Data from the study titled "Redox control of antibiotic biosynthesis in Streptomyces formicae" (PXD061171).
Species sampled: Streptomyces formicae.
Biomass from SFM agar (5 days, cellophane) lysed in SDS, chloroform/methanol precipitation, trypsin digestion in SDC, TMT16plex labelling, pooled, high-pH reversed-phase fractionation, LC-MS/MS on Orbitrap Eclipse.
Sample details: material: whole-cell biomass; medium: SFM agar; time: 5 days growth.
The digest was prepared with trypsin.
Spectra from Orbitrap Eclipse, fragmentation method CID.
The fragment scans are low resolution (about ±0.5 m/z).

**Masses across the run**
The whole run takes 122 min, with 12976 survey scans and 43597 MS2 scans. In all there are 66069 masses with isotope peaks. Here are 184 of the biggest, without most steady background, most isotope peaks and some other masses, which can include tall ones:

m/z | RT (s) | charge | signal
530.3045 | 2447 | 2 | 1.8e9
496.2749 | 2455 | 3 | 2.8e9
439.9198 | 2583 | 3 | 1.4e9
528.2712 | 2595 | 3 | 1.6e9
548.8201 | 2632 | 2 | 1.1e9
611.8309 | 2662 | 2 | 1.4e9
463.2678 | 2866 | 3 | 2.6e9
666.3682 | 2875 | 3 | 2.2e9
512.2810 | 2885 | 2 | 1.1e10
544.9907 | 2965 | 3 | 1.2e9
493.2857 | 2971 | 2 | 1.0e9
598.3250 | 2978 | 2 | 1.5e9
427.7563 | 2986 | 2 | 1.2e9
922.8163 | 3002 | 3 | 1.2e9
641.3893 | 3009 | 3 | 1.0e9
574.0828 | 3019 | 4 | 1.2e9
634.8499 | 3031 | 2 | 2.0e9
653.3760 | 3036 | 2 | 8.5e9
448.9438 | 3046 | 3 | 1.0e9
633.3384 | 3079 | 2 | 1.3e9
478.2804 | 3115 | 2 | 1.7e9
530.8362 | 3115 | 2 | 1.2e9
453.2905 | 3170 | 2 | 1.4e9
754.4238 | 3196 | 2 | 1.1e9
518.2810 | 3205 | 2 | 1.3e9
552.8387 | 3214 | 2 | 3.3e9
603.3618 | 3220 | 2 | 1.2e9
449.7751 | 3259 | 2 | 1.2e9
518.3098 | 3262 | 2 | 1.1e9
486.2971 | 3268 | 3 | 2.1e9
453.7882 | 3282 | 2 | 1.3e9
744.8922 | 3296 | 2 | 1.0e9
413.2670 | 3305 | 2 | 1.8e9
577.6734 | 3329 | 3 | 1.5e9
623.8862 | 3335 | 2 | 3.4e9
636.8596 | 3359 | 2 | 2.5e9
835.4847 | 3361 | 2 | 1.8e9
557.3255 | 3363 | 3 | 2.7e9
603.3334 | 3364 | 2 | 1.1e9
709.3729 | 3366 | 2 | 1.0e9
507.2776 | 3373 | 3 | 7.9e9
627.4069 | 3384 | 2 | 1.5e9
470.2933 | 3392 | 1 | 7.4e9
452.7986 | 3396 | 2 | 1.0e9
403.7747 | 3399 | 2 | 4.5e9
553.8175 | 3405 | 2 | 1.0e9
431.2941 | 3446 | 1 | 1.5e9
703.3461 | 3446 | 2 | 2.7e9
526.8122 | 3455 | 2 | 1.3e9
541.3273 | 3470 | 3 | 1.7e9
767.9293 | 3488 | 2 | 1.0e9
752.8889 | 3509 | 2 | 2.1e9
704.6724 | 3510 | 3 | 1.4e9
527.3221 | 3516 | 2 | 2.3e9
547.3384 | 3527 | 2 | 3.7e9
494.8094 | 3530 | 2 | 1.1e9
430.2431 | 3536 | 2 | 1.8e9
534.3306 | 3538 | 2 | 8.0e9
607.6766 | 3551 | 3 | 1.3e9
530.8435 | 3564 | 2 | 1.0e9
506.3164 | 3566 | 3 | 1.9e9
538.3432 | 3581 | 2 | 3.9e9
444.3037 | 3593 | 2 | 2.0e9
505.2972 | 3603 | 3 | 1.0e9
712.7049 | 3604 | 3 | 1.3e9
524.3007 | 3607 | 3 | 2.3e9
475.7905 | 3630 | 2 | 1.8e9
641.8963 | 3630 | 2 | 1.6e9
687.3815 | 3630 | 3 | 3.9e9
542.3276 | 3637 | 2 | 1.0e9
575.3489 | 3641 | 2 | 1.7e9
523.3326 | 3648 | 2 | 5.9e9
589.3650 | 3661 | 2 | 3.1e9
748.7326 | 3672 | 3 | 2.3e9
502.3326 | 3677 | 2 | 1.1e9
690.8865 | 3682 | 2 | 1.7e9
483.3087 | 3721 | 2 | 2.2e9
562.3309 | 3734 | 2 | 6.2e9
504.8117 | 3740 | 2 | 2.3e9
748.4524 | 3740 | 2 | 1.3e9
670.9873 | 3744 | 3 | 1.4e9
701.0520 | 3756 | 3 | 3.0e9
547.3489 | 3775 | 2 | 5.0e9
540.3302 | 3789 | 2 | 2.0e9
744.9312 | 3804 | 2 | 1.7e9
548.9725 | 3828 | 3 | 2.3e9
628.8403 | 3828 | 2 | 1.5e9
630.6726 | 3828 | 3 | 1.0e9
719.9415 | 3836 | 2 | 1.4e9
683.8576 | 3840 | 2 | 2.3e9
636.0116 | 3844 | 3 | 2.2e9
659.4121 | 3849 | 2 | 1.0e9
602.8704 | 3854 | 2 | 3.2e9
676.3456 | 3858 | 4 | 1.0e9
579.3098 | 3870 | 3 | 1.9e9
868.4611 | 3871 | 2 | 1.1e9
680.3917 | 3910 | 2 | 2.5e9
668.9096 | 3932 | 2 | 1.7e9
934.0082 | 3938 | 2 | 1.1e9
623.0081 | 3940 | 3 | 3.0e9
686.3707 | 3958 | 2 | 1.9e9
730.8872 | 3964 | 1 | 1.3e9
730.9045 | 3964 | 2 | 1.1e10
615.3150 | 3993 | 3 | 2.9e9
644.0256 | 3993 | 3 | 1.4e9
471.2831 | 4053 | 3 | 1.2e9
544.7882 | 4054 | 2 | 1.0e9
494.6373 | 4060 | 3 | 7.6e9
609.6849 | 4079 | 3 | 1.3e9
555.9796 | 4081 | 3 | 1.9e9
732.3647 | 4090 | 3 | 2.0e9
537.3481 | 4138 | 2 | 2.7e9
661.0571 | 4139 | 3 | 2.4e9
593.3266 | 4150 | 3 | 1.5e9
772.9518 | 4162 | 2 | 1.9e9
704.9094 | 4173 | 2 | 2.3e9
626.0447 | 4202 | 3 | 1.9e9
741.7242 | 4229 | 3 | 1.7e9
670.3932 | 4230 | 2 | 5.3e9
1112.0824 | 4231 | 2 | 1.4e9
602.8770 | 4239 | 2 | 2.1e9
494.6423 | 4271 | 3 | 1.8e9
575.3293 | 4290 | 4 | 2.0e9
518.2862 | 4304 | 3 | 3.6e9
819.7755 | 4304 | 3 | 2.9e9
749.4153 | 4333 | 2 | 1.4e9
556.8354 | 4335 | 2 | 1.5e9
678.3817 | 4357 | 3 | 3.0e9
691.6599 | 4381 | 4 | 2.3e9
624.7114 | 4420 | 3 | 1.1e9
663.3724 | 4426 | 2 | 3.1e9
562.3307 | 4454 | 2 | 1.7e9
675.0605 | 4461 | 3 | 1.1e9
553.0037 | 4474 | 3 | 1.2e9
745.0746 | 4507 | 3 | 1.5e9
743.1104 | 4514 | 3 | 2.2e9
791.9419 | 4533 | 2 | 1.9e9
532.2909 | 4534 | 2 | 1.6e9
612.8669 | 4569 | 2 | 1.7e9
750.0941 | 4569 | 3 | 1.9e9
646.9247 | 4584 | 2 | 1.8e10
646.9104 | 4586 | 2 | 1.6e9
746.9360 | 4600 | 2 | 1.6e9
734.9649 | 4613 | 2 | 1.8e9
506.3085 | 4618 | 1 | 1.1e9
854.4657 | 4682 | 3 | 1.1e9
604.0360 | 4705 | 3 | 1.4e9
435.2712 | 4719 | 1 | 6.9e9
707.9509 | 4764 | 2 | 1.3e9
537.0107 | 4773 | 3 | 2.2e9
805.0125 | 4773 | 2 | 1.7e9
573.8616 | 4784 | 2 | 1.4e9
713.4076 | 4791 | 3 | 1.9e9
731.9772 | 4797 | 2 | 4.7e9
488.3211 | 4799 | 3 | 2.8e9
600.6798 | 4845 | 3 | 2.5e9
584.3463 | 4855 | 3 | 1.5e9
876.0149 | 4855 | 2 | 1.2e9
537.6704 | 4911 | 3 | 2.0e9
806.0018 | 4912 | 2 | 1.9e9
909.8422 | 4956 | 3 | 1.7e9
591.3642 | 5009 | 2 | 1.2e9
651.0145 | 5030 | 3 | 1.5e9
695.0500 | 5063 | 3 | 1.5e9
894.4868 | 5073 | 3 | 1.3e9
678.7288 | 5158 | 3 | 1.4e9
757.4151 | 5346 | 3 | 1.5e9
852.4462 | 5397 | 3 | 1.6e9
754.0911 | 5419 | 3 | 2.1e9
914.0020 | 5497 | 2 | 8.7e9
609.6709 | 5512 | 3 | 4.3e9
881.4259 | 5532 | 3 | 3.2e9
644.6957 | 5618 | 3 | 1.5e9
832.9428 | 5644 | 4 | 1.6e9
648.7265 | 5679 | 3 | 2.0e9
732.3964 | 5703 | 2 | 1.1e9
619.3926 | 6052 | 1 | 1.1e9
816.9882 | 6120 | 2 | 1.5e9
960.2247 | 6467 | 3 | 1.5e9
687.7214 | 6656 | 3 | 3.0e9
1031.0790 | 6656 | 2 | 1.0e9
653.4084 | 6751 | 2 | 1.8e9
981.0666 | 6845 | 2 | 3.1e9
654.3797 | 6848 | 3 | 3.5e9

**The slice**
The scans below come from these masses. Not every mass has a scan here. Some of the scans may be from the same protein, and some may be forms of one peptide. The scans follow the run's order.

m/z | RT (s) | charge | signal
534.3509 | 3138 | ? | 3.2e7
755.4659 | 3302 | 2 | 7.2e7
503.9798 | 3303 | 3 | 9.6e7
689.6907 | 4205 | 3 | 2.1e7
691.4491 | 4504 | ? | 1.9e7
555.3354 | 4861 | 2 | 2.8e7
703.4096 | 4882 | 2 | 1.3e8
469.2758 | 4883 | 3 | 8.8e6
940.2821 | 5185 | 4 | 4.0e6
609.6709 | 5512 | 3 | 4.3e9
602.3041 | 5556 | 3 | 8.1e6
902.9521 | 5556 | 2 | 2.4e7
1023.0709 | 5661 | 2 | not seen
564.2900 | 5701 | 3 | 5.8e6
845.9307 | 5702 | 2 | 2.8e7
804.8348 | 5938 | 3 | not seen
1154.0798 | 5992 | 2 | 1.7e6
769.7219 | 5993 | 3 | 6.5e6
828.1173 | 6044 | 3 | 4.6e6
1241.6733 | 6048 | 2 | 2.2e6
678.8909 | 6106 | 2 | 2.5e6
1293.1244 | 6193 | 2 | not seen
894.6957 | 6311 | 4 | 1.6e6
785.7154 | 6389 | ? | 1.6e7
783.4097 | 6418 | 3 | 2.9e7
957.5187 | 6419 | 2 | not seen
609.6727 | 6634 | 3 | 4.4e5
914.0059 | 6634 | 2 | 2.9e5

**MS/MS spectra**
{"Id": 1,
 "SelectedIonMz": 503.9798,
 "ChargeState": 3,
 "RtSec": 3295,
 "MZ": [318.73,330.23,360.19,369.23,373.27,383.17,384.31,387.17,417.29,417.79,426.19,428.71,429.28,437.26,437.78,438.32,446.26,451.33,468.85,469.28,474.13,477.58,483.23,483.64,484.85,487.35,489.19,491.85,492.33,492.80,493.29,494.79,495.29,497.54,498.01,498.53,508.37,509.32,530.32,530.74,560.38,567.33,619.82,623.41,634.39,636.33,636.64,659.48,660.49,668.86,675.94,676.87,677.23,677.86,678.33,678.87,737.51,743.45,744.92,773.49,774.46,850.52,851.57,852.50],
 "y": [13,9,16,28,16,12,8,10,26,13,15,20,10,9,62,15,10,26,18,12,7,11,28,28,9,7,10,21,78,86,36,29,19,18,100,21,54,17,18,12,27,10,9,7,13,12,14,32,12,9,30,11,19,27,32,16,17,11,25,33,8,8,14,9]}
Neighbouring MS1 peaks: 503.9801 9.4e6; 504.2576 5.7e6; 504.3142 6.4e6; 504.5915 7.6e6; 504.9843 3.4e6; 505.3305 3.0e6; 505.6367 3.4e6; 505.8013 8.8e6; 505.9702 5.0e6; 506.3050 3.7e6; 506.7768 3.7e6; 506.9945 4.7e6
Matches:
- [TMTpro]-AIAVNTQGK[TMTpro], almost certain, 99%
Peak annotations:
* 330.23 = b(4)^2
* 369.23 = y(4)^2
* 426.19 = y(5)^2
* 437.78 = b(6)^2
* 451.33 = y(1)
* 492.80 = b(7)-H2O^2
* 498.01 = precursor-H2O^3
* 508.37 = y(2)
* 509.32 = y(2)+i
* 530.32 = b(8)^2
* 560.38 = b(3)
* 636.33 = y(3)
* 659.48 = b(4)
* 660.49 = b(4)+i
* 737.51 = y(4)
* 773.49 = b(5)
* 774.46 = b(5)+i
* 851.57 = y(5)
* 852.50 = y(5)+i

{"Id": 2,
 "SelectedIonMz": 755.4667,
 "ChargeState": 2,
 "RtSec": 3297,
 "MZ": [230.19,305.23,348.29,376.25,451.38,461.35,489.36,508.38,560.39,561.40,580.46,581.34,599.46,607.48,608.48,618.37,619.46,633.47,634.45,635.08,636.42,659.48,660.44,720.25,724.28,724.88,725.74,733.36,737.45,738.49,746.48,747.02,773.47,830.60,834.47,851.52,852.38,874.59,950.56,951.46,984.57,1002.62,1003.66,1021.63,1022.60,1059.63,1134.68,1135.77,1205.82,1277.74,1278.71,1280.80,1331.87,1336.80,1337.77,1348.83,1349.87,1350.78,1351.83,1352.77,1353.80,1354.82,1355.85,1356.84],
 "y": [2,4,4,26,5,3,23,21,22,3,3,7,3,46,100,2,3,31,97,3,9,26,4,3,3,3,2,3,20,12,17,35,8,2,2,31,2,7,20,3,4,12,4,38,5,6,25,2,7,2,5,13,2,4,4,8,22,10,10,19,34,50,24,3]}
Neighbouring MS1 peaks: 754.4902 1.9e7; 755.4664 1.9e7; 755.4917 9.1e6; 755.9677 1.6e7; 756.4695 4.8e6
The same neutral mass as scan 1, at another charge and at about the same time. Shared peaks include that scan's b(3), b(4), b(5), y(1), y(2), y(3), y(4) and y(5).
Matches:
- [TMTpro]-AIAVNTQGK[TMTpro], almost certain, 99%
Peak annotations:
* 348.29 = a(1)
* 376.25 = b(1)
* 451.38 = y(1)
* 461.35 = a(2)
* 489.36 = b(2)
* 508.38 = y(2)
* 560.39 = b(3)
* 561.40 = b(3)+i
* 618.37 = y(3)-H2O
* 619.46 = y(3)-NH3
* 636.42 = y(3)
* 659.48 = b(4)
* 660.44 = b(4)+i
* 737.45 = y(4)
* 738.49 = y(4)+i
* 746.48 = precursor-H2O^2
* 773.47 = b(5)
* 834.47 = y(5)-NH3
* 851.52 = y(5)
* 852.38 = y(5)+i
* 874.59 = b(6)
* 950.56 = y(6)
* 951.46 = y(6)+i
* 984.57 = b(7)-H2O
* 1002.62 = b(7)
* 1021.63 = y(7)
* 1022.60 = y(7)+i
* 1059.63 = b(8)
* 1134.68 = y(8)
* 1135.77 = y(8)+i

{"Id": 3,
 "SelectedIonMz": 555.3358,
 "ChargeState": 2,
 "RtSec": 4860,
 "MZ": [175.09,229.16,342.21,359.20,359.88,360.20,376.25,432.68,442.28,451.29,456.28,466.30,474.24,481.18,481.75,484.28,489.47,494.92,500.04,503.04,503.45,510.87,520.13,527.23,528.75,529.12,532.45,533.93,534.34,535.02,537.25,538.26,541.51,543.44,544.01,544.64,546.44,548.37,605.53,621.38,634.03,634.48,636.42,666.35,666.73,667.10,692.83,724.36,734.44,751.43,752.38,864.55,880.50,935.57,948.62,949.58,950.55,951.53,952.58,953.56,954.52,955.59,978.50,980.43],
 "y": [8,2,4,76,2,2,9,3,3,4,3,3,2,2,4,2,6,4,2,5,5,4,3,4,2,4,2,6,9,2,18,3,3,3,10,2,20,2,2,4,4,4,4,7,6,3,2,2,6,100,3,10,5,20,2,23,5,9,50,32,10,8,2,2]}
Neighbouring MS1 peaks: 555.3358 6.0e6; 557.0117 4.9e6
Matches:
- [TMTpro]-ALFDLAR, almost certain, 99%
Peak annotations:
* 175.09 = y(1)
* 342.21 = y(3)-NH3
* 359.20 = y(3)
* 376.25 = b(1)
* 456.28 = y(4)-H2O
* 474.24 = y(4)
* 489.47 = b(2)
* 546.44 = precursor-H2O^2
* 621.38 = y(5)
* 636.42 = b(3)
* 734.44 = y(6)
* 751.43 = b(4)
* 752.38 = b(4)+i
* 864.55 = b(5)
* 935.57 = b(6)

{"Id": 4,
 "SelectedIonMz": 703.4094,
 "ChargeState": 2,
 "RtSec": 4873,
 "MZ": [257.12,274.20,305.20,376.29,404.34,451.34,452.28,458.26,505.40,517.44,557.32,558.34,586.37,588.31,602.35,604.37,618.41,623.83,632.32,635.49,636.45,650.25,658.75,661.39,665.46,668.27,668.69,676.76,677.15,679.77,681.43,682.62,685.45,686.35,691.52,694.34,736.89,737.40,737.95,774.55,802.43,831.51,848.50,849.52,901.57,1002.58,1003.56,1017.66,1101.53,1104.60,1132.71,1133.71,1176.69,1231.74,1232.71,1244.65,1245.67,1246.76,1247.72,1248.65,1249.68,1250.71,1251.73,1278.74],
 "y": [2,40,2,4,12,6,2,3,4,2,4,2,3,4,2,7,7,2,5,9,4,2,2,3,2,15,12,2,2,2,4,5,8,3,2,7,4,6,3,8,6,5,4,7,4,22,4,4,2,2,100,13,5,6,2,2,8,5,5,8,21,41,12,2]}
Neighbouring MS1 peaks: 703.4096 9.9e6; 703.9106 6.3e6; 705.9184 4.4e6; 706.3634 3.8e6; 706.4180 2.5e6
Matches:
- [TMTpro]-VTVGLGWDVR, almost certain, 99%
Peak annotations:
* 274.20 = y(2)
* 376.29 = a(1)
* 404.34 = b(1)
* 451.34 = y(8)^2
* 505.40 = b(2)
* 557.32 = y(4)-H2O
* 586.37 = b(3)-H2O
* 604.37 = b(3)
* 632.32 = y(5)
* 661.39 = b(4)
* 774.55 = b(5)
* 802.43 = y(7)
* 831.51 = b(6)
* 901.57 = y(8)
* 1002.58 = y(9)
* 1003.56 = y(9)+i
* 1017.66 = b(7)
* 1132.71 = b(8)
* 1133.71 = b(8)+i
* 1231.74 = b(9)
* 1232.71 = b(9)+i

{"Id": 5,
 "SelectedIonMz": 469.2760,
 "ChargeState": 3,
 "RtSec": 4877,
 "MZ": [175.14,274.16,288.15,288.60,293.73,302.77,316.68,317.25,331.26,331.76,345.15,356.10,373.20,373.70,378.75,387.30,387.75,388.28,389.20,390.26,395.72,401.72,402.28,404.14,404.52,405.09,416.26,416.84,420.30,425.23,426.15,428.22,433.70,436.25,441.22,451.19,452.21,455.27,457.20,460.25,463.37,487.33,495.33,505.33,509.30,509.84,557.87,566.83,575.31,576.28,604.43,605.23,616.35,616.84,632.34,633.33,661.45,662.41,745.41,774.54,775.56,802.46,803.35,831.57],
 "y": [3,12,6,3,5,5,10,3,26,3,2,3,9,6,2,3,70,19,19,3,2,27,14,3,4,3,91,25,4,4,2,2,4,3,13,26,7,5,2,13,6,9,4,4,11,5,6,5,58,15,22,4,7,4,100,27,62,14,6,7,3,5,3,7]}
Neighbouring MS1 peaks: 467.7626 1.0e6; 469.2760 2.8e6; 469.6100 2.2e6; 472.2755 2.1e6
Same neutral mass as scan 4, in a different charge state and at about the same time. The peaks in common include that scan's b(3), b(4), b(5), b(6), y(2), y(5), y(7) and y(8)^2.
Matches:
- [TMTpro]-VTVGLGWDVR, almost certain, 99%
Peak annotations:
* 175.14 = y(1)
* 274.16 = y(2)
* 316.68 = y(5)^2
* 331.26 = b(4)^2
* 373.20 = y(6)^2
* 387.75 = b(5)^2
* 389.20 = y(3)
* 390.26 = y(3)+i
* 401.72 = y(7)^2
* 416.26 = b(6)^2
* 451.19 = y(8)^2
* 487.33 = b(2)-H2O
* 505.33 = b(2)
* 509.30 = b(7)^2
* 566.83 = b(8)^2
* 575.31 = y(4)
* 576.28 = y(4)+i
* 604.43 = b(3)
* 616.35 = b(9)^2
* 632.34 = y(5)
* 633.33 = y(5)+i
* 661.45 = b(4)
* 662.41 = b(4)+i
* 745.41 = y(6)
* 774.54 = b(5)
* 775.56 = b(5)+i
* 802.46 = y(7)
* 803.35 = y(7)+i
* 831.57 = b(6)

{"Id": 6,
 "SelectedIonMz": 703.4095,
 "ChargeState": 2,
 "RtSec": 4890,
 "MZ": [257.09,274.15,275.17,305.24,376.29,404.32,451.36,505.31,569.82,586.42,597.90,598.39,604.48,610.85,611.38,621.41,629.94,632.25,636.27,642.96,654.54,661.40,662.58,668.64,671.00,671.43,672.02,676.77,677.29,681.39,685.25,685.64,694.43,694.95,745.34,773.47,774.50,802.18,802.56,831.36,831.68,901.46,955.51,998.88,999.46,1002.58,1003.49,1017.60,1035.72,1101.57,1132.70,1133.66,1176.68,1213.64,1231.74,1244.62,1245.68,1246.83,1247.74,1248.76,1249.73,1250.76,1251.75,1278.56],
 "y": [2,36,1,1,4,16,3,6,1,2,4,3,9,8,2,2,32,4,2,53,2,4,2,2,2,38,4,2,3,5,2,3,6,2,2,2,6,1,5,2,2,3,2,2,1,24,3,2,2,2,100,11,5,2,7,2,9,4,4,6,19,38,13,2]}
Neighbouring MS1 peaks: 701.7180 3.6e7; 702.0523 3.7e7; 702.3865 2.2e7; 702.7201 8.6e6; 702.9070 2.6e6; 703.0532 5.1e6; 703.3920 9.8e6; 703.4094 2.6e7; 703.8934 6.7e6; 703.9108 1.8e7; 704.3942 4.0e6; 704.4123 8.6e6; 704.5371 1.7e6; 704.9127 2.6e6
Same precursor as scan 4 and at about the same time. Shared peaks include that scan's b(8), b(9), y(2), y(5), y(7), y(8), y(8)^2 and y(9).
Matches:
- [TMTpro]-VTVGLGWDVR, almost certain, 99%
Peak annotations:
* 274.15 = y(2)
* 376.29 = a(1)
* 404.32 = b(1)
* 451.36 = y(8)^2
* 505.31 = b(2)
* 604.48 = b(3)
* 632.25 = y(5)
* 661.40 = b(4)
* 662.58 = b(4)+i
* 694.43 = precursor-H2O^2
* 745.34 = y(6)
* 774.50 = b(5)
* 802.56 = y(7)
* 831.68 = b(6)
* 901.46 = y(8)
* 1002.58 = y(9)
* 1003.49 = y(9)+i
* 1017.60 = b(7)
* 1132.70 = b(8)
* 1133.66 = b(8)+i
* 1231.74 = b(9)

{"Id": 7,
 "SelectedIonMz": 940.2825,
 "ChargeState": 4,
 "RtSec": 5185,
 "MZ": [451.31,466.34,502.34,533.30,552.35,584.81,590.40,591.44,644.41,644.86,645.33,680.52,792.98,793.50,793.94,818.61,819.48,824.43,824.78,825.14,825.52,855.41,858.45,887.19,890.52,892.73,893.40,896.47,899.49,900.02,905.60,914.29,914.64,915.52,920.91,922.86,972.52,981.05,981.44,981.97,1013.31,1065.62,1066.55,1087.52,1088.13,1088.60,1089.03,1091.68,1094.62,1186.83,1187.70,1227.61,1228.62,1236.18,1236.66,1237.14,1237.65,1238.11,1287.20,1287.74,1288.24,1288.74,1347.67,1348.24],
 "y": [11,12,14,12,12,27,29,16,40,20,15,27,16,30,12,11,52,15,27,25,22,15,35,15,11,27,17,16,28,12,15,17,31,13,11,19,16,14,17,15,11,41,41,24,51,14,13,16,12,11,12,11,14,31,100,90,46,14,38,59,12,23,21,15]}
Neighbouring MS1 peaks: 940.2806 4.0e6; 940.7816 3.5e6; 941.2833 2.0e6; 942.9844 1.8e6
Matches:
- [TMTpro]-LTAPGDITLTPDAYNINVSK[TMTpro]PISTDTK[TMTpro], almost certain, 99%
Peak annotations:
* 451.31 = y(1)
* 552.35 = y(2)
* 590.40 = b(3)
* 644.41 = b(10)^2
* 824.78 = y(17)^3
* 855.41 = y(5)
* 858.45 = y(18)^3 or b(14)-H2O^2
* 972.52 = b(7)
* 981.44 = b(16)^2
* 1013.31 = y(13)^2
* 1065.62 = y(7)
* 1087.52 = b(18)^2
* 1094.62 = y(14)^2
* 1186.83 = b(9)
* 1187.70 = y(16)^2
* 1236.66 = y(17)^2
* 1287.20 = y(18)^2
* 1287.74 = b(10)

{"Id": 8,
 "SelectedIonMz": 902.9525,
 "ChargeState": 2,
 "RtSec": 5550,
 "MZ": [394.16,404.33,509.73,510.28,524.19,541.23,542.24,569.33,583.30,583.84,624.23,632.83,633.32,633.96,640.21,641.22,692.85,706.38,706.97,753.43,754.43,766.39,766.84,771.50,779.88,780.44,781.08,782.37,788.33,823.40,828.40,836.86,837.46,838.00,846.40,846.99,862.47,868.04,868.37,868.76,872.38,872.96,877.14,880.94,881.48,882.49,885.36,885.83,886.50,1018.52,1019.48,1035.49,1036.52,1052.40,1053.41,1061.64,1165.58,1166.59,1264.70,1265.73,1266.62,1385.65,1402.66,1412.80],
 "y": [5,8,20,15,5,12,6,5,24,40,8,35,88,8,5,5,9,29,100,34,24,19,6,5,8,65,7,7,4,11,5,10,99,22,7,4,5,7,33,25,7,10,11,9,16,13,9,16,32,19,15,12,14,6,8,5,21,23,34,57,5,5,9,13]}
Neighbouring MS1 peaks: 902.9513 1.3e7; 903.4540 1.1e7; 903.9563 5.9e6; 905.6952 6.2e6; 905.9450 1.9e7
Matches:
- [TMTpro]-VFSDQHFVFFNN, almost certain, 99%
Peak annotations:
* 394.16 = y(3)
* 404.33 = b(1)
* 509.73 = b(6)^2
* 524.19 = y(4)-NH3
* 541.23 = y(4)
* 583.30 = b(7)^2
* 633.32 = b(8)^2
* 640.21 = y(5)
* 706.38 = b(9)^2
* 753.43 = b(4)
* 779.88 = b(10)^2
* 881.48 = b(5)
* 1018.52 = b(6)
* 1019.48 = b(6)+i
* 1035.49 = y(8)-NH3
* 1052.40 = y(8)
* 1165.58 = b(7)
* 1264.70 = b(8)

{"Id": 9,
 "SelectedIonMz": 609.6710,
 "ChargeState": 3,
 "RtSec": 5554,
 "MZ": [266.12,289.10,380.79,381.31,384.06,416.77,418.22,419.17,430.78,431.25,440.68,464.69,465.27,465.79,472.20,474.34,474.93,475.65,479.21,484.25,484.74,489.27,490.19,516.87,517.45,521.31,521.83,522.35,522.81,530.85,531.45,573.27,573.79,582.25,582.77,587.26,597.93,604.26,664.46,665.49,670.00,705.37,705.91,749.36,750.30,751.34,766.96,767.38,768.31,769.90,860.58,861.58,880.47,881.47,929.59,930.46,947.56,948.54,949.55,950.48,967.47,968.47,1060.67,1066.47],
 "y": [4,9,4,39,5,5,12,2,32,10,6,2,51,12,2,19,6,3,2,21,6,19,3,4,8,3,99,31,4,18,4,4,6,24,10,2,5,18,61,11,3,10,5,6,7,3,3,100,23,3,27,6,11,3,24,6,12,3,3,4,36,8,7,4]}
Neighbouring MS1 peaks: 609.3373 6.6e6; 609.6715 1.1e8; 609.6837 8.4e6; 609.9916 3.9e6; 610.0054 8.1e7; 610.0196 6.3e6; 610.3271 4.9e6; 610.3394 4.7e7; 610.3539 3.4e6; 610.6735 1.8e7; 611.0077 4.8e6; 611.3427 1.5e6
Matches:
- [TMTpro]-IVFPVSIYDAENR, almost certain, 99%
Peak annotations:
* 289.10 = y(2)
* 381.31 = b(4)^2
* 418.22 = y(3)
* 419.17 = y(3)+i
* 430.78 = b(5)^2
* 440.68 = y(7)^2
* 465.27 = b(6)-H2O^2
* 472.20 = y(4)-NH3
* 474.34 = b(6)^2
* 484.25 = y(8)^2
* 489.27 = y(4)
* 490.19 = y(4)+i
* 517.45 = b(2)
* 521.83 = b(7)-H2O^2
* 530.85 = b(7)^2
* 582.25 = y(10)^2
* 587.26 = y(5)-NH3
* 604.26 = y(5)
* 664.46 = b(3)
* 665.49 = b(3)+i
* 670.00 = b(9)^2
* 705.37 = y(12)^2 or b(10)^2
* 749.36 = y(6)-H2O
* 750.30 = y(6)-NH3
* 751.34 = y(6)-NH3+i
* 767.38 = y(6)
* 768.31 = y(6)+i
* 769.90 = b(11)^2
* 860.58 = b(5)
* 861.58 = b(5)+i
* 880.47 = y(7)
* 881.47 = y(7)+i
* 929.59 = b(6)-H2O
* 930.46 = b(6)-H2O+i
* 947.56 = b(6)
* 948.54 = b(6)+i
* 950.48 = y(8)-NH3
* 967.47 = y(8)
* 968.47 = y(8)+i
* 1060.67 = b(7)
* 1066.47 = y(9)

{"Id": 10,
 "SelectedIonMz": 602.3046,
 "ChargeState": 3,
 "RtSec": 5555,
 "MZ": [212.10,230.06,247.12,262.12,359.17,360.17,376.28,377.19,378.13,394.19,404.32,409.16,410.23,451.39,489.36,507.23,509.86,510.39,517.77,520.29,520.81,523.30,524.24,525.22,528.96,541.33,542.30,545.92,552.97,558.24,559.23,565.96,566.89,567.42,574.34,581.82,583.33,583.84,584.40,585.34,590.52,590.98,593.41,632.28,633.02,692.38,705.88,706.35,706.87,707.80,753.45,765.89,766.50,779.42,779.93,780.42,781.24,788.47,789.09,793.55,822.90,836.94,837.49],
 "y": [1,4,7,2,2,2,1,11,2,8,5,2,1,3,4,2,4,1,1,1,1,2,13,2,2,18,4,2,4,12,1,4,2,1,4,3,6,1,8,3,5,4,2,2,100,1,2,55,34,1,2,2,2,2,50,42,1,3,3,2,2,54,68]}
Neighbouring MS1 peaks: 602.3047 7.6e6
Same neutral mass as scan 8, at another charge and at about the same time. The peaks in common include scan 8's b(4), b(6)^2, b(7)^2, b(8)^2, b(9)^2, b(10)^2, y(3) and y(4).
Matches:
- [TMTpro]-VFSDQHFVFFNN, almost certain, 99%
Peak annotations:
* 230.06 = y(2)-NH3
* 247.12 = y(2)
* 377.19 = y(3)-NH3 or b(4)^2
* 394.19 = y(3)
* 404.32 = b(1)
* 509.86 = b(6)^2
* 524.24 = y(4)-NH3
* 525.22 = y(4)-NH3+i
* 541.33 = y(4)
* 542.30 = y(4)+i
* 583.33 = b(7)^2
* 584.40 = y(9)^2
* 633.02 = b(8)^2
* 706.35 = b(9)^2
* 753.45 = b(4)
* 779.93 = b(10)^2
* 836.94 = b(11)^2

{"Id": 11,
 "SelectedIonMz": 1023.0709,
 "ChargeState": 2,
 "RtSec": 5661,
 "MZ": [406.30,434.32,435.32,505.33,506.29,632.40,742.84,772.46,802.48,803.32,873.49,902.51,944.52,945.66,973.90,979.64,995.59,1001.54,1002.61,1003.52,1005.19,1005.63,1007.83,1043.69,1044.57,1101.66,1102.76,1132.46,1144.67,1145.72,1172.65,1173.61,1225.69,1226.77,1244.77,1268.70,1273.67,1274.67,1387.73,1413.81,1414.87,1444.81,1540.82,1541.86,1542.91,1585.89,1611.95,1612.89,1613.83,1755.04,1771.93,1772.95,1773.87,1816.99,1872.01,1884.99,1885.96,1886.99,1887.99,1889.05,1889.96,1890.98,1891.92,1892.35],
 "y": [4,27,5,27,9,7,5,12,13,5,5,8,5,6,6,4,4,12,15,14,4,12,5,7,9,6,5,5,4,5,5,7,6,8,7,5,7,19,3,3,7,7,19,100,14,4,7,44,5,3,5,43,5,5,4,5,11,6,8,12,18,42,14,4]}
Relative to scan 5, the neutral mass is about 639.32 Da heavier. Recurring here: scan 5's y(5) and y(7). Moved by the same mass: scan 5's b(2) to 1144.67 (b(9) here), b(5) to 1413.81 (b(12) here).
Matches:
- [TMTpro]-EAPGLTAVTVGLGWDVR, almost certain, 99%
Peak annotations:
* 406.30 = a(1)
* 434.32 = b(1)
* 435.32 = b(1)+i
* 505.33 = b(2)
* 506.29 = b(2)+i
* 632.40 = y(5)
* 772.46 = b(5)
* 802.48 = y(7)
* 803.32 = y(7)+i
* 873.49 = b(6)
* 944.52 = b(7)
* 1002.61 = y(9)
* 1043.69 = b(8)
* 1101.66 = y(10)
* 1102.76 = y(10)+i
* 1144.67 = b(9)
* 1172.65 = y(11)
* 1225.69 = b(10)-H2O
* 1226.77 = b(10)-NH3
* 1273.67 = y(12)
* 1413.81 = b(12)
* 1540.82 = y(15)
* 1611.95 = y(16)
* 1771.93 = b(15)

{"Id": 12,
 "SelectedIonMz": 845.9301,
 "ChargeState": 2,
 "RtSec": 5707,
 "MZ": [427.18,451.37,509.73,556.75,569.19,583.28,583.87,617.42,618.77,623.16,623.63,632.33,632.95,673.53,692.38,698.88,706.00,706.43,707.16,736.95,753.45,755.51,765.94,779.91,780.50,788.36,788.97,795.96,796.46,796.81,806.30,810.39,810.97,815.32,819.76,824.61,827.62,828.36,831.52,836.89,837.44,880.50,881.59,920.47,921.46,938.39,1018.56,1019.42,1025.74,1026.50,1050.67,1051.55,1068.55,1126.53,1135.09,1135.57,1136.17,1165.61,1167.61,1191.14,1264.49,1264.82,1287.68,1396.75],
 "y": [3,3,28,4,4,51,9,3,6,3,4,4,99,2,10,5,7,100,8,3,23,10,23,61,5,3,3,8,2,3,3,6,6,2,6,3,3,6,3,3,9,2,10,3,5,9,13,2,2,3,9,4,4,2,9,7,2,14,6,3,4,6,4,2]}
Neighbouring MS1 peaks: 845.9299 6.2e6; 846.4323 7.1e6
Relative to scan 8, the neutral mass is about 114.04 Da lighter. The peaks in common include scan 8's b(6), b(6)^2, b(7), b(7)^2, b(8), b(8)^2, b(9)^2 and b(10)^2. Shifted by that mass: scan 8's y(4) to 427.18 (y(3) here), y(8) to 938.39 (y(7) here).
Matches:
- [TMTpro]-VFSDQHFVFFN, almost certain, 99%
Peak annotations:
* 427.18 = y(3)
* 509.73 = b(6)^2
* 583.28 = b(7)^2
* 632.95 = b(8)^2
* 706.43 = b(9)^2
* 753.45 = b(4)
* 779.91 = b(10)^2
* 810.39 = y(6)
* 881.59 = b(5)
* 920.47 = y(7)-H2O
* 921.46 = y(7)-NH3
* 938.39 = y(7)
* 1018.56 = b(6)
* 1019.42 = b(6)+i
* 1165.61 = b(7)
* 1264.82 = b(8)
* 1287.68 = y(10)

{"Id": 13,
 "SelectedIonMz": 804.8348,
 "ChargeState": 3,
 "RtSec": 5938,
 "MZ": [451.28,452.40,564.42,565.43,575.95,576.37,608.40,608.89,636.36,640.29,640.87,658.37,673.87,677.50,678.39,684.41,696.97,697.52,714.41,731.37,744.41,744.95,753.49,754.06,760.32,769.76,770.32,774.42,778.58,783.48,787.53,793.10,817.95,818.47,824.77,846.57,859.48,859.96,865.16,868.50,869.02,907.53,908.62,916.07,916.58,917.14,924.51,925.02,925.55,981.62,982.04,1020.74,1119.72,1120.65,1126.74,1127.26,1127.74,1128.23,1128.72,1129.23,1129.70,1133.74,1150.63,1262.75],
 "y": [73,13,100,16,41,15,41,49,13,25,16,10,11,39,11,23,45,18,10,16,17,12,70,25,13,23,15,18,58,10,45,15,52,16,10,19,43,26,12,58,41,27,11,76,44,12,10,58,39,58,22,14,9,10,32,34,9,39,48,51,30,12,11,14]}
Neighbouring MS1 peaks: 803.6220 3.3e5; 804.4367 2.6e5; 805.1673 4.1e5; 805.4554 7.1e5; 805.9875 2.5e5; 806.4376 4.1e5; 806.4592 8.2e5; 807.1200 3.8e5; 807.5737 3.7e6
Matches:
- [TMTpro]-GK[TMTpro]LQDELLETLLK[TMTpro], almost certain, 99%
Peak annotations:
* 451.28 = y(1)
* 452.40 = y(1)+i
* 564.42 = y(2)
* 565.43 = y(2)+i
* 575.95 = b(5)^2
* 640.29 = b(6)^2
* 677.50 = y(3)
* 678.39 = y(3)+i
* 696.97 = b(7)^2
* 753.49 = y(10)^2 or b(8)^2
* 778.58 = y(4)
* 817.95 = b(9)^2
* 868.50 = b(10)^2
* 907.53 = y(5) or b(3)
* 925.02 = b(11)^2
* 981.62 = b(12)^2
* 1020.74 = y(6)
* 1133.74 = y(7)
* 1150.63 = b(5)
* 1262.75 = y(8)

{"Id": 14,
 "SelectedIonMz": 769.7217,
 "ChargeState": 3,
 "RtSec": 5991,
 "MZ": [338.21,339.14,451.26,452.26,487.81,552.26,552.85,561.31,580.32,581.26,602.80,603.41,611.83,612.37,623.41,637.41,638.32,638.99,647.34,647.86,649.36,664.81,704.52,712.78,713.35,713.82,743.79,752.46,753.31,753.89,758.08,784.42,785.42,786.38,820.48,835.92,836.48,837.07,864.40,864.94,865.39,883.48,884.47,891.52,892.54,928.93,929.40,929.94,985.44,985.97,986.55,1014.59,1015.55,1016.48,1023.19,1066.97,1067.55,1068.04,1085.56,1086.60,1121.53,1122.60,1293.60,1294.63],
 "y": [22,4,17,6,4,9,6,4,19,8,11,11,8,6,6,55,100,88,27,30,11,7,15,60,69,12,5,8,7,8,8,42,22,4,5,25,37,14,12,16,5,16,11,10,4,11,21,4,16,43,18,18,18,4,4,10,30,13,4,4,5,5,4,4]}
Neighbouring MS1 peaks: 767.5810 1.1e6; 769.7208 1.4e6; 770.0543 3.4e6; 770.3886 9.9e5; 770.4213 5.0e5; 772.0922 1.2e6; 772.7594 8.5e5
Matches:
- [TMTpro]-LSEDAATETAMVFGELYR, almost certain, 99%
Peak annotations:
* 338.21 = y(2)
* 451.26 = y(3)
* 452.26 = y(3)+i
* 561.31 = b(8)^2
* 580.32 = y(4)
* 581.26 = y(4)+i
* 602.80 = b(9)-H2O^2
* 611.83 = b(9)^2
* 637.41 = y(5)
* 638.32 = b(10)-H2O^2
* 647.34 = b(10)^2
* 649.36 = y(11)-H2O^2
* 713.35 = b(11)^2
* 784.42 = y(6)
* 785.42 = y(6)+i
* 820.48 = b(5)
* 835.92 = b(13)^2
* 864.40 = b(14)^2
* 883.48 = y(7)
* 884.47 = y(7)+i
* 891.52 = b(6)
* 892.54 = b(6)+i
* 929.40 = b(15)^2
* 985.97 = b(16)^2
* 1014.59 = y(8)
* 1066.97 = b(17)^2
* 1085.56 = y(9)
* 1121.53 = b(8)
* 1293.60 = b(10)
* 1294.63 = b(10)+i

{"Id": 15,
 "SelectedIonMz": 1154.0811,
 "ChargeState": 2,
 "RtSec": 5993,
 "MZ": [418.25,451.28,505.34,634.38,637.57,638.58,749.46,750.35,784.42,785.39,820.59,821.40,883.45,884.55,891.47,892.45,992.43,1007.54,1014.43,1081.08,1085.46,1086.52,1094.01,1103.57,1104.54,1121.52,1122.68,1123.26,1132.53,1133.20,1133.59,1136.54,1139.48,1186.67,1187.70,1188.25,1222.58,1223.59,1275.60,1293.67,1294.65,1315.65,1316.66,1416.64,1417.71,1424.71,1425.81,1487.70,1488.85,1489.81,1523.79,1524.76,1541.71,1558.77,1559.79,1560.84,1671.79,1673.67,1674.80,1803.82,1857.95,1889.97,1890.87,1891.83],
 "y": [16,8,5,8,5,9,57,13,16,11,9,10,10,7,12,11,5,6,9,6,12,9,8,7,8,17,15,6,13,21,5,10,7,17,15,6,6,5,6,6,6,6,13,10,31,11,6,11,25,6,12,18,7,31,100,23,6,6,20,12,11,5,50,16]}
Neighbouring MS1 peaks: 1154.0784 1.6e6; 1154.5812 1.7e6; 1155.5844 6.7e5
The same neutral mass as scan 14, at another charge and at about the same time. The peaks in common include that scan's b(6), b(8), b(10), y(3), y(6), y(7), y(8) and y(9).
Matches:
- [TMTpro]-LSEDAATETAMVFGELYR, almost certain, 99%
Peak annotations:
* 418.25 = b(1)
* 451.28 = y(3)
* 505.34 = b(2)
* 634.38 = b(3)
* 749.46 = b(4)
* 750.35 = b(4)+i
* 784.42 = y(6)
* 820.59 = b(5)
* 883.45 = y(7)
* 891.47 = b(6)
* 992.43 = b(7)
* 1014.43 = y(8)
* 1085.46 = y(9)
* 1086.52 = y(9)+i
* 1103.57 = b(8)-H2O
* 1104.54 = b(8)-NH3
* 1121.52 = b(8)
* 1186.67 = y(10)
* 1187.70 = y(10)+i
* 1222.58 = b(9)
* 1223.59 = b(9)+i
* 1275.60 = b(10)-H2O
* 1293.67 = b(10)
* 1294.65 = b(10)+i
* 1315.65 = y(11)
* 1416.64 = y(12)
* 1424.71 = b(11)
* 1425.81 = b(11)+i
* 1487.70 = y(13)
* 1523.79 = b(12)
* 1541.71 = y(14)-NH3
* 1558.77 = y(14)
* 1673.67 = y(15)
* 1889.97 = y(17)

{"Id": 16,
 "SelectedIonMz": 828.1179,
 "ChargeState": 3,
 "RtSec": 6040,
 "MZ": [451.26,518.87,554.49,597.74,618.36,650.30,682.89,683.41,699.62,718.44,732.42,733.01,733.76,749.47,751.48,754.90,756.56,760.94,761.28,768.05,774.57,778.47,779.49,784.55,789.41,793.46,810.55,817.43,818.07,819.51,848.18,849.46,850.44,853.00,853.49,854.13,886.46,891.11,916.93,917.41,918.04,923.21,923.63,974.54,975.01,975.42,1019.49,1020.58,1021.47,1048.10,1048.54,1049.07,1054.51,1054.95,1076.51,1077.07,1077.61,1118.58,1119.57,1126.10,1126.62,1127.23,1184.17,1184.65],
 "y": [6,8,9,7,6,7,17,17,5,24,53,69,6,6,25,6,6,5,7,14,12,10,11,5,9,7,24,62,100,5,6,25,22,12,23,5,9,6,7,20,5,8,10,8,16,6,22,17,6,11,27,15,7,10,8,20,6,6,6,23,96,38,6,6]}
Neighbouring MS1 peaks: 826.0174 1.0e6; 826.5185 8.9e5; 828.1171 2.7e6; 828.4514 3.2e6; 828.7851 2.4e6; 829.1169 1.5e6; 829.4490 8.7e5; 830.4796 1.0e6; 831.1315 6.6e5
Matches:
- [TMTpro]-RAVGQGYASGLVGIAQDFGVNV, almost certain, 99%
Peak annotations:
* 518.87 = b(7)^2
* 554.49 = b(8)^2
* 650.30 = y(6)
* 682.89 = b(11)^2
* 732.42 = b(12)^2
* 760.94 = b(13)^2
* 778.47 = y(7)
* 817.43 = b(14)^2
* 849.46 = y(8)
* 853.49 = b(15)^2
* 916.93 = b(16)^2
* 975.01 = b(17)^2
* 1019.49 = y(10)
* 1020.58 = y(10)+i
* 1048.54 = b(18)^2
* 1077.07 = b(19)^2
* 1118.58 = y(11)
* 1126.10 = b(20)^2

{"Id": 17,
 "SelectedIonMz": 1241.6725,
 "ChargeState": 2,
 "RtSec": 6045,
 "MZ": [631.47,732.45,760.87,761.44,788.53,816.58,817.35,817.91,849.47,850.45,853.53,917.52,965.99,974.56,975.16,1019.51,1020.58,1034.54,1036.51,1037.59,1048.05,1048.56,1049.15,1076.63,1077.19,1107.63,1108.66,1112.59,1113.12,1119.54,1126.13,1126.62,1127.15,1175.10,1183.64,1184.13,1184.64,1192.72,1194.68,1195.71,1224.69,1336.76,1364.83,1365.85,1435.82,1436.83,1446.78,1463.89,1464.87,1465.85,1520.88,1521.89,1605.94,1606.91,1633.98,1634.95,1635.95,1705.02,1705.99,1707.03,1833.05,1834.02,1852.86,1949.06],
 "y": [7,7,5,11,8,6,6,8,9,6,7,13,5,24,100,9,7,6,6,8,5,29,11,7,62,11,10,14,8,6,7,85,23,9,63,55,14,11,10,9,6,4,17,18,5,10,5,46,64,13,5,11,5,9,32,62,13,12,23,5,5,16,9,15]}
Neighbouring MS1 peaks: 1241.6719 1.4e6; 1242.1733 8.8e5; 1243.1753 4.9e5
The same neutral mass as scan 16, in a different charge state and at about the same time. Recurring here: scan 16's b(12)^2, b(17)^2, b(19)^2, b(20)^2 and y(8).
Matches:
- [TMTpro]-RAVGQGYASGLVGIAQDFGVNV, almost certain, 99%
Peak annotations:
* 631.47 = b(3)
* 732.45 = b(12)^2
* 788.53 = a(5)
* 816.58 = b(5)
* 849.47 = y(8)
* 850.45 = y(8)+i
* 974.56 = b(17)^2
* 1019.51 = y(10) or b(7)-NH3
* 1036.51 = b(7)
* 1076.63 = b(19)^2
* 1107.63 = b(8)
* 1126.13 = b(20)^2
* 1194.68 = b(9)
* 1195.71 = b(9)+i
* 1336.76 = a(11)
* 1364.83 = b(11)
* 1365.85 = b(11)+i
* 1435.82 = a(12)
* 1463.89 = b(12)
* 1520.88 = b(13)
* 1605.94 = a(14)
* 1633.98 = b(14)
* 1705.02 = b(15)
* 1833.05 = b(16)
* 1834.02 = y(19)-H2O

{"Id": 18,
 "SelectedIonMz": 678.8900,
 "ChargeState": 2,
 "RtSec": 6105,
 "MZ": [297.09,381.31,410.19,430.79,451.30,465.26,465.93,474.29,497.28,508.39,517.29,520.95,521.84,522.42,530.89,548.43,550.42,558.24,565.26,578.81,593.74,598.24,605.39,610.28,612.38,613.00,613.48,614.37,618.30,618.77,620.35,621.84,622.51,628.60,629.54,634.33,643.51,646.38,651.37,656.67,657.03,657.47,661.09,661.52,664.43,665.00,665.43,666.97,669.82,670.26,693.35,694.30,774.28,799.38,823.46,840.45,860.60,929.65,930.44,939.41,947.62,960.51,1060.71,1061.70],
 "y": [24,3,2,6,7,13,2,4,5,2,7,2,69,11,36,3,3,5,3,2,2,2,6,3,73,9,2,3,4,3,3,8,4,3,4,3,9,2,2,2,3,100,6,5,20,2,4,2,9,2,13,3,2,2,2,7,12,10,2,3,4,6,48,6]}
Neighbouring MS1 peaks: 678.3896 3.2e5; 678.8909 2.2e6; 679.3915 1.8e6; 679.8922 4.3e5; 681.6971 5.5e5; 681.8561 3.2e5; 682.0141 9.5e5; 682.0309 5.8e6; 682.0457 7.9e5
Compared with scan 9, the neutral mass is about 470.23 Da lighter. The peaks in common include that scan's b(2), b(3), b(5), b(6) and b(7). Shifted by that mass: scan 9's y(6) to 297.09 (y(2) here), y(7) to 410.19 (y(3) here), y(8) to 497.28 (y(4) here).
Matches:
- [TMTpro]-IVFPVSIYD, almost certain, 99%
Peak annotations:
* 297.09 = y(2)
* 410.19 = y(3)
* 497.28 = y(4)
* 517.29 = b(2)
* 664.43 = b(3)
* 669.82 = precursor-H2O^2
* 693.35 = y(6)
* 694.30 = y(6)+i
* 840.45 = y(7)
* 860.60 = b(5)
* 929.65 = b(6)-H2O
* 939.41 = y(8)
* 947.62 = b(6)
* 1060.71 = b(7)
* 1061.70 = b(7)+i

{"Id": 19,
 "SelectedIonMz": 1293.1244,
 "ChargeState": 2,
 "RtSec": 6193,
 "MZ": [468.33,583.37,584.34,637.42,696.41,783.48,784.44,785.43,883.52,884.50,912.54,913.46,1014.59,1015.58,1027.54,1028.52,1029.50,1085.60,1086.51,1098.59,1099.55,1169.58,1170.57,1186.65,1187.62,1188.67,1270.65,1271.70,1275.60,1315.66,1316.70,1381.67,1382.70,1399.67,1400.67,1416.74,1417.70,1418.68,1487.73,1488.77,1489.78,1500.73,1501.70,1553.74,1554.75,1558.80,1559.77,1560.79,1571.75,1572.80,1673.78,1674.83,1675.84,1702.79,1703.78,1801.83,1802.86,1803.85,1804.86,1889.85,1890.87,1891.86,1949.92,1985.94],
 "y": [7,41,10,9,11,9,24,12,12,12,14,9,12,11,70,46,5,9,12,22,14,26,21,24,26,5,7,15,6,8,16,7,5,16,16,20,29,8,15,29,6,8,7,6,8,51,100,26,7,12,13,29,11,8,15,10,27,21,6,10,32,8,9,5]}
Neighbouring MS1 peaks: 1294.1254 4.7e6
Compared with scan 15, the neutral mass is about 278.09 Da heavier. Shared peaks include that scan's y(9), y(10), y(11), y(12), y(13), y(14), y(15) and y(17). Shifted by that mass: scan 15's b(1) to 696.41 (b(3) here), b(2) to 783.48 (b(4) here), b(3) to 912.54 (b(5) here), b(4) to 1027.54 (b(6) here), b(5) to 1098.59 (b(7) here).
Matches:
- [TMTpro]-YDLSEDAATETAMVFGELYR, almost certain, 99%
Peak annotations:
* 468.33 = b(1)
* 583.37 = b(2)
* 584.34 = b(2)+i
* 637.42 = y(5)
* 696.41 = b(3)
* 783.48 = b(4)
* 784.44 = y(6)
* 785.43 = y(6)+i
* 883.52 = y(7)
* 884.50 = a(5)
* 912.54 = b(5)
* 913.46 = b(5)+i
* 1014.59 = y(8)
* 1027.54 = b(6)
* 1028.52 = b(6)+i
* 1085.60 = y(9)
* 1098.59 = b(7)
* 1099.55 = b(7)+i
* 1169.58 = b(8)
* 1170.57 = b(8)+i
* 1186.65 = y(10)
* 1270.65 = b(9)
* 1315.66 = y(11)
* 1381.67 = b(10)-H2O
* 1399.67 = b(10)
* 1400.67 = b(10)+i
* 1416.74 = y(12)
* 1487.73 = y(13)
* 1500.73 = b(11)
* 1501.70 = b(11)+i
* 1553.74 = b(12)-H2O
* 1554.75 = b(12)-NH3
* 1558.80 = y(14)
* 1571.75 = b(12)
* 1673.78 = y(15)
* 1674.83 = a(13)
* 1702.79 = b(13)
* 1801.83 = b(14)
* 1802.86 = y(16)
* 1803.85 = y(16)+i
* 1889.85 = y(17)
* 1985.94 = y(18)-NH3

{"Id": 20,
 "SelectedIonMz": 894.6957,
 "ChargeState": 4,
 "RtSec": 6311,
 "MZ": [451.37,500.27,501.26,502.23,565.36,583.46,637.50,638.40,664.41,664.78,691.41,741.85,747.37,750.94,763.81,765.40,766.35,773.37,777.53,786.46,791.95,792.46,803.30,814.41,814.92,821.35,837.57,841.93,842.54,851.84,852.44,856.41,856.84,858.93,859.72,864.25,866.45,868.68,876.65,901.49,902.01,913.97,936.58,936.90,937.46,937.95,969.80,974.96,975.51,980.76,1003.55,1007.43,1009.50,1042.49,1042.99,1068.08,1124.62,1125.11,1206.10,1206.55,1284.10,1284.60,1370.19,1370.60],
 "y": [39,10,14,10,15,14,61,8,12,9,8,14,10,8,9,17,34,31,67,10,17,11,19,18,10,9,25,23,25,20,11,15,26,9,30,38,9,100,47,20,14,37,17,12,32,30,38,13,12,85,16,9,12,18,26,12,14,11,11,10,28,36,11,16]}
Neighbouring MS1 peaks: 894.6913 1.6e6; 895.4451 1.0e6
Matches:
- [TMTpro]-YDLSEDAATETAMVFGELYRN[Deamidated]GAEWK[TMTpro], highly likely, 85%
Peak annotations:
* 451.37 = y(1)
* 565.36 = b(2)-H2O
* 583.46 = b(2) or y(7)^2
* 637.50 = y(2)
* 638.40 = y(2)+i
* 765.40 = b(4)-H2O
* 766.35 = y(3)
* 803.30 = y(18)^3
* 837.57 = y(4)
* 851.84 = b(13)^2
* 901.49 = b(14)^2
* 937.46 = y(13)^2
* 974.96 = b(15)^2
* 1009.50 = y(6)
* 1068.08 = b(17)^2
* 1124.62 = b(18)^2
* 1206.10 = b(19)^2
* 1284.60 = b(20)^2
* 1370.60 = b(22)^2

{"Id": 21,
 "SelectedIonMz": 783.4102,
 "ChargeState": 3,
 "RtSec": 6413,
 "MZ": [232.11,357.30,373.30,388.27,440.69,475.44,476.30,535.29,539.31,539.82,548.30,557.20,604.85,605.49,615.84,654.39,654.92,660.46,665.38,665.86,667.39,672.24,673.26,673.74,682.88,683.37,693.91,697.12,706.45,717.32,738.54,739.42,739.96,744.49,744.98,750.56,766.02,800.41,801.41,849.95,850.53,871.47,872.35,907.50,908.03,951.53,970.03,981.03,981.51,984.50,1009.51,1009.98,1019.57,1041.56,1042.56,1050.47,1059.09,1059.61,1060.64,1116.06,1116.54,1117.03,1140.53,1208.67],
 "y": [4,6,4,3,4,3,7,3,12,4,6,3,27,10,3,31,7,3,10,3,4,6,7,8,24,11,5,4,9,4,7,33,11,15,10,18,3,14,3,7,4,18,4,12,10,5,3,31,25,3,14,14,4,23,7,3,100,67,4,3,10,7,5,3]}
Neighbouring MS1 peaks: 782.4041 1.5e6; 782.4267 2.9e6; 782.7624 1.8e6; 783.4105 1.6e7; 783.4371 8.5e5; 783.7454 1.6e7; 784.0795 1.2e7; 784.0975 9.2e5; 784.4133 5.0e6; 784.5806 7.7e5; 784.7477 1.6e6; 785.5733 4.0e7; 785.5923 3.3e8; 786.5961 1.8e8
Matches:
- [TMTpro]-AVGQGYASGLVGIAQDFGVNV with a sodium ion in place of a proton (+21.982 Da); the site is not settled, about even, 40%
Peak annotations:
* 232.11 = y(2)
* 388.27 = y(4)
* 475.44 = b(2)
* 535.29 = y(5)
* 604.85 = b(10)^2
* 654.39 = b(11)^2
* 660.46 = b(4)
* 672.24 = y(6)
* 682.88 = b(12)^2
* 717.32 = b(5)
* 739.42 = b(13)^2
* 800.41 = y(7)
* 801.41 = y(7)+i
* 871.47 = y(8)
* 872.35 = y(8)+i
* 907.50 = b(16)^2
* 951.53 = b(7)
* 981.03 = b(17)^2
* 984.50 = y(9)
* 1009.51 = b(18)^2
* 1041.56 = y(10)
* 1042.56 = y(10)+i
* 1059.09 = b(19)^2
* 1116.54 = b(20)^2
* 1140.53 = y(11)
* 1208.67 = b(10)

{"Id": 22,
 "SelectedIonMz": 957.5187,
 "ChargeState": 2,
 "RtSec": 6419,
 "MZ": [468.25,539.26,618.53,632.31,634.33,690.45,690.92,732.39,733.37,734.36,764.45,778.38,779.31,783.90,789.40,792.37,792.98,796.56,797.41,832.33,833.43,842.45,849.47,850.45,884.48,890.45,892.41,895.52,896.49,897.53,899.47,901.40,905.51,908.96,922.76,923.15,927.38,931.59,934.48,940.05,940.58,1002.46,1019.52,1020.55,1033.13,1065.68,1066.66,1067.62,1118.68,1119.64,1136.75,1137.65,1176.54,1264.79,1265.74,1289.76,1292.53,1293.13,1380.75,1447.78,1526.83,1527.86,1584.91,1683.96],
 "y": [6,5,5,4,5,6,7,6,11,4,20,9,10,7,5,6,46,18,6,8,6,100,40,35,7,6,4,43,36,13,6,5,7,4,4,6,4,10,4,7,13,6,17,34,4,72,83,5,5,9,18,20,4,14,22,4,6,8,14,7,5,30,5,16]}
Relative to scan 17, the neutral mass is about 568.31 Da lighter. Recurring here: that scan's y(8). Shifted by that mass: scan 17's b(7) to 468.25 (b(1) here), b(8) to 539.26 (b(2) here), b(11) to 796.56 (b(5) here), b(12) to 895.52 (b(6) here), b(14) to 1065.68 (b(8) here).
Matches:
- [TMTpro]-YASGLVGIAQDFGVNV, almost certain, 99%
Peak annotations:
* 468.25 = b(1)
* 539.26 = b(2)
* 632.31 = y(6)-H2O
* 778.38 = y(7)
* 796.56 = b(5)
* 797.41 = b(5)+i
* 849.47 = y(8)
* 895.52 = b(6)
* 934.48 = b(7)-H2O
* 1002.46 = y(10)-NH3
* 1019.52 = y(10)
* 1065.68 = b(8)
* 1136.75 = b(9)
* 1264.79 = b(10)
* 1526.83 = b(12)

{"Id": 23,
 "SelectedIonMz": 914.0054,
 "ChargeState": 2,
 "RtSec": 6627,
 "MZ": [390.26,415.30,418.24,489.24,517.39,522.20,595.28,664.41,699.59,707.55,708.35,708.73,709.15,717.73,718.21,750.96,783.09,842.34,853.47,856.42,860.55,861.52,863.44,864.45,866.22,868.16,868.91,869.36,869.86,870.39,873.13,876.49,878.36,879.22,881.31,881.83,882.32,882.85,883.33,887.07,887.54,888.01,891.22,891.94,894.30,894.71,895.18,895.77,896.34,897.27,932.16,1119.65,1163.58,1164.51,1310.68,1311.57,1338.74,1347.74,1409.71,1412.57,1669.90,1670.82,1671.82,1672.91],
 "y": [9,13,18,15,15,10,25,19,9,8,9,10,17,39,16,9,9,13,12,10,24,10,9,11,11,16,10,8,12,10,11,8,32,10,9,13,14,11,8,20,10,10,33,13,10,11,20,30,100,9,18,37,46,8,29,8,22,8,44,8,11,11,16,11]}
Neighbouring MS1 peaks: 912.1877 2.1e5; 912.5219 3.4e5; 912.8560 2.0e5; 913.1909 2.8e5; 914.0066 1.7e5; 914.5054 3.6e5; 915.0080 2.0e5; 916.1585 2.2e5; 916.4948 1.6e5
Same neutral mass as scan 9, in a different charge state, but 18 min later. Recurring here: that scan's b(2), b(3), b(5) and y(4).
Matches:
- [TMTpro]-IVFPVSIYDAENR, almost certain, 98%
Peak annotations:
* 390.26 = a(1)
* 418.24 = y(3) or b(1)
* 489.24 = y(4)
* 517.39 = b(2)
* 664.41 = b(3)
* 860.55 = b(5)
* 861.52 = b(5)+i
* 1163.58 = y(10)
* 1164.51 = y(10)+i
* 1310.68 = y(11)
* 1311.57 = y(11)+i
* 1338.74 = b(9)
* 1409.71 = y(12)

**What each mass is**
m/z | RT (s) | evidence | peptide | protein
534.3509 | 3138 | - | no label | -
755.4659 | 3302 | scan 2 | [TMTpro]-AIAVNTQGK[TMTpro] | Tellurium resistance protein TerD (A0A291QB67)
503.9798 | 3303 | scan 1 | [TMTpro]-AIAVNTQGK[TMTpro] | Tellurium resistance protein TerD (A0A291QB67)
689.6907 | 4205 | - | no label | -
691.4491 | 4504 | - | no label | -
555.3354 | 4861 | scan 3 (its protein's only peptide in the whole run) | [TMTpro]-ALFDLAR | BioF2-like acetyltransferase domain-containing protein (A0A291Q847) (rests on one peptide)
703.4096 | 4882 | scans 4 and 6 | [TMTpro]-VTVGLGWDVR | Tellurium resistance protein TerD (A0A291QB67)
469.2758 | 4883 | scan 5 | [TMTpro]-VTVGLGWDVR | Tellurium resistance protein TerD (A0A291QB67)
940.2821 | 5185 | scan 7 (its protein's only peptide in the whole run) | [TMTpro]-LTAPGDITLTPDAYNINVSK[TMTpro]PISTDTK[TMTpro] | Gram-positive cocci surface proteins LPxTG domain-containing protein (A0A291Q9Q1) (rests on one peptide)
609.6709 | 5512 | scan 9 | [TMTpro]-IVFPVSIYDAENR | Tellurium resistance protein TerD (A0A291QB67)
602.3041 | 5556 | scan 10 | [TMTpro]-VFSDQHFVFFNN | Tellurium resistance protein TerD (A0A291QB67)
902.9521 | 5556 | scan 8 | [TMTpro]-VFSDQHFVFFNN | Tellurium resistance protein TerD (A0A291QB67)
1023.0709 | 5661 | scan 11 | [TMTpro]-EAPGLTAVTVGLGWDVR | Tellurium resistance protein TerD (A0A291QB67)
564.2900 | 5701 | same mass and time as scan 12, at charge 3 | [TMTpro]-VFSDQHFVFFN | Tellurium resistance protein TerD (A0A291QB67)
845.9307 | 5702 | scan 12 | [TMTpro]-VFSDQHFVFFN | Tellurium resistance protein TerD (A0A291QB67)
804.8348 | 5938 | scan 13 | [TMTpro]-GK[TMTpro]LQDELLETLLK[TMTpro] | Luciferase-like domain-containing protein (A0A291QG57)
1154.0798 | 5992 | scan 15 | [TMTpro]-LSEDAATETAMVFGELYR | Tellurium resistance protein TerD (A0A291QB67)
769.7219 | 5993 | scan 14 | [TMTpro]-LSEDAATETAMVFGELYR | Tellurium resistance protein TerD (A0A291QB67)
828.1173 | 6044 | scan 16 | [TMTpro]-RAVGQGYASGLVGIAQDFGVNV | Tellurium resistance protein TerD (A0A291QB67)
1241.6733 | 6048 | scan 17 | [TMTpro]-RAVGQGYASGLVGIAQDFGVNV | Tellurium resistance protein TerD (A0A291QB67)
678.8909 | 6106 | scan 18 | [TMTpro]-IVFPVSIYD | Tellurium resistance protein TerD (A0A291QB67)
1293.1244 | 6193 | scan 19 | [TMTpro]-YDLSEDAATETAMVFGELYR | Tellurium resistance protein TerD (A0A291QB67)
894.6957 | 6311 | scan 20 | [TMTpro]-YDLSEDAATETAMVFGELYRN[Deamidated]GAEWK[TMTpro] | Tellurium resistance protein TerD (A0A291QB67)
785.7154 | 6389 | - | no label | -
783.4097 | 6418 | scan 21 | [TMTpro]-AVGQGYASGLVGIAQDFGVNV + a sodium ion in place of a proton (+21.982 Da) (site open) (only a guess) | Tellurium resistance protein TerD (A0A291QB67), if the peptide is right
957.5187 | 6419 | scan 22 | [TMTpro]-YASGLVGIAQDFGVNV | Tellurium resistance protein TerD (A0A291QB67)
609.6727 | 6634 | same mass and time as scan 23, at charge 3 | [TMTpro]-IVFPVSIYDAENR | Tellurium resistance protein TerD (A0A291QB67)
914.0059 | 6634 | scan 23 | [TMTpro]-IVFPVSIYDAENR | Tellurium resistance protein TerD (A0A291QB67)

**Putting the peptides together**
- Scans 1, 2, 4, 5, 6, 8, 9, 10, 11, 12, 14, 15, 16, 17, 18, 19, 20, 22 and 23: 12 peptides of Tellurium resistance protein TerD (KY5_3687, A0A291QB67). These scans cover residues 16-32, 45-65, 105-117, 143-168 and 170-191 of its 191 residues. Scan 21 may belong here too.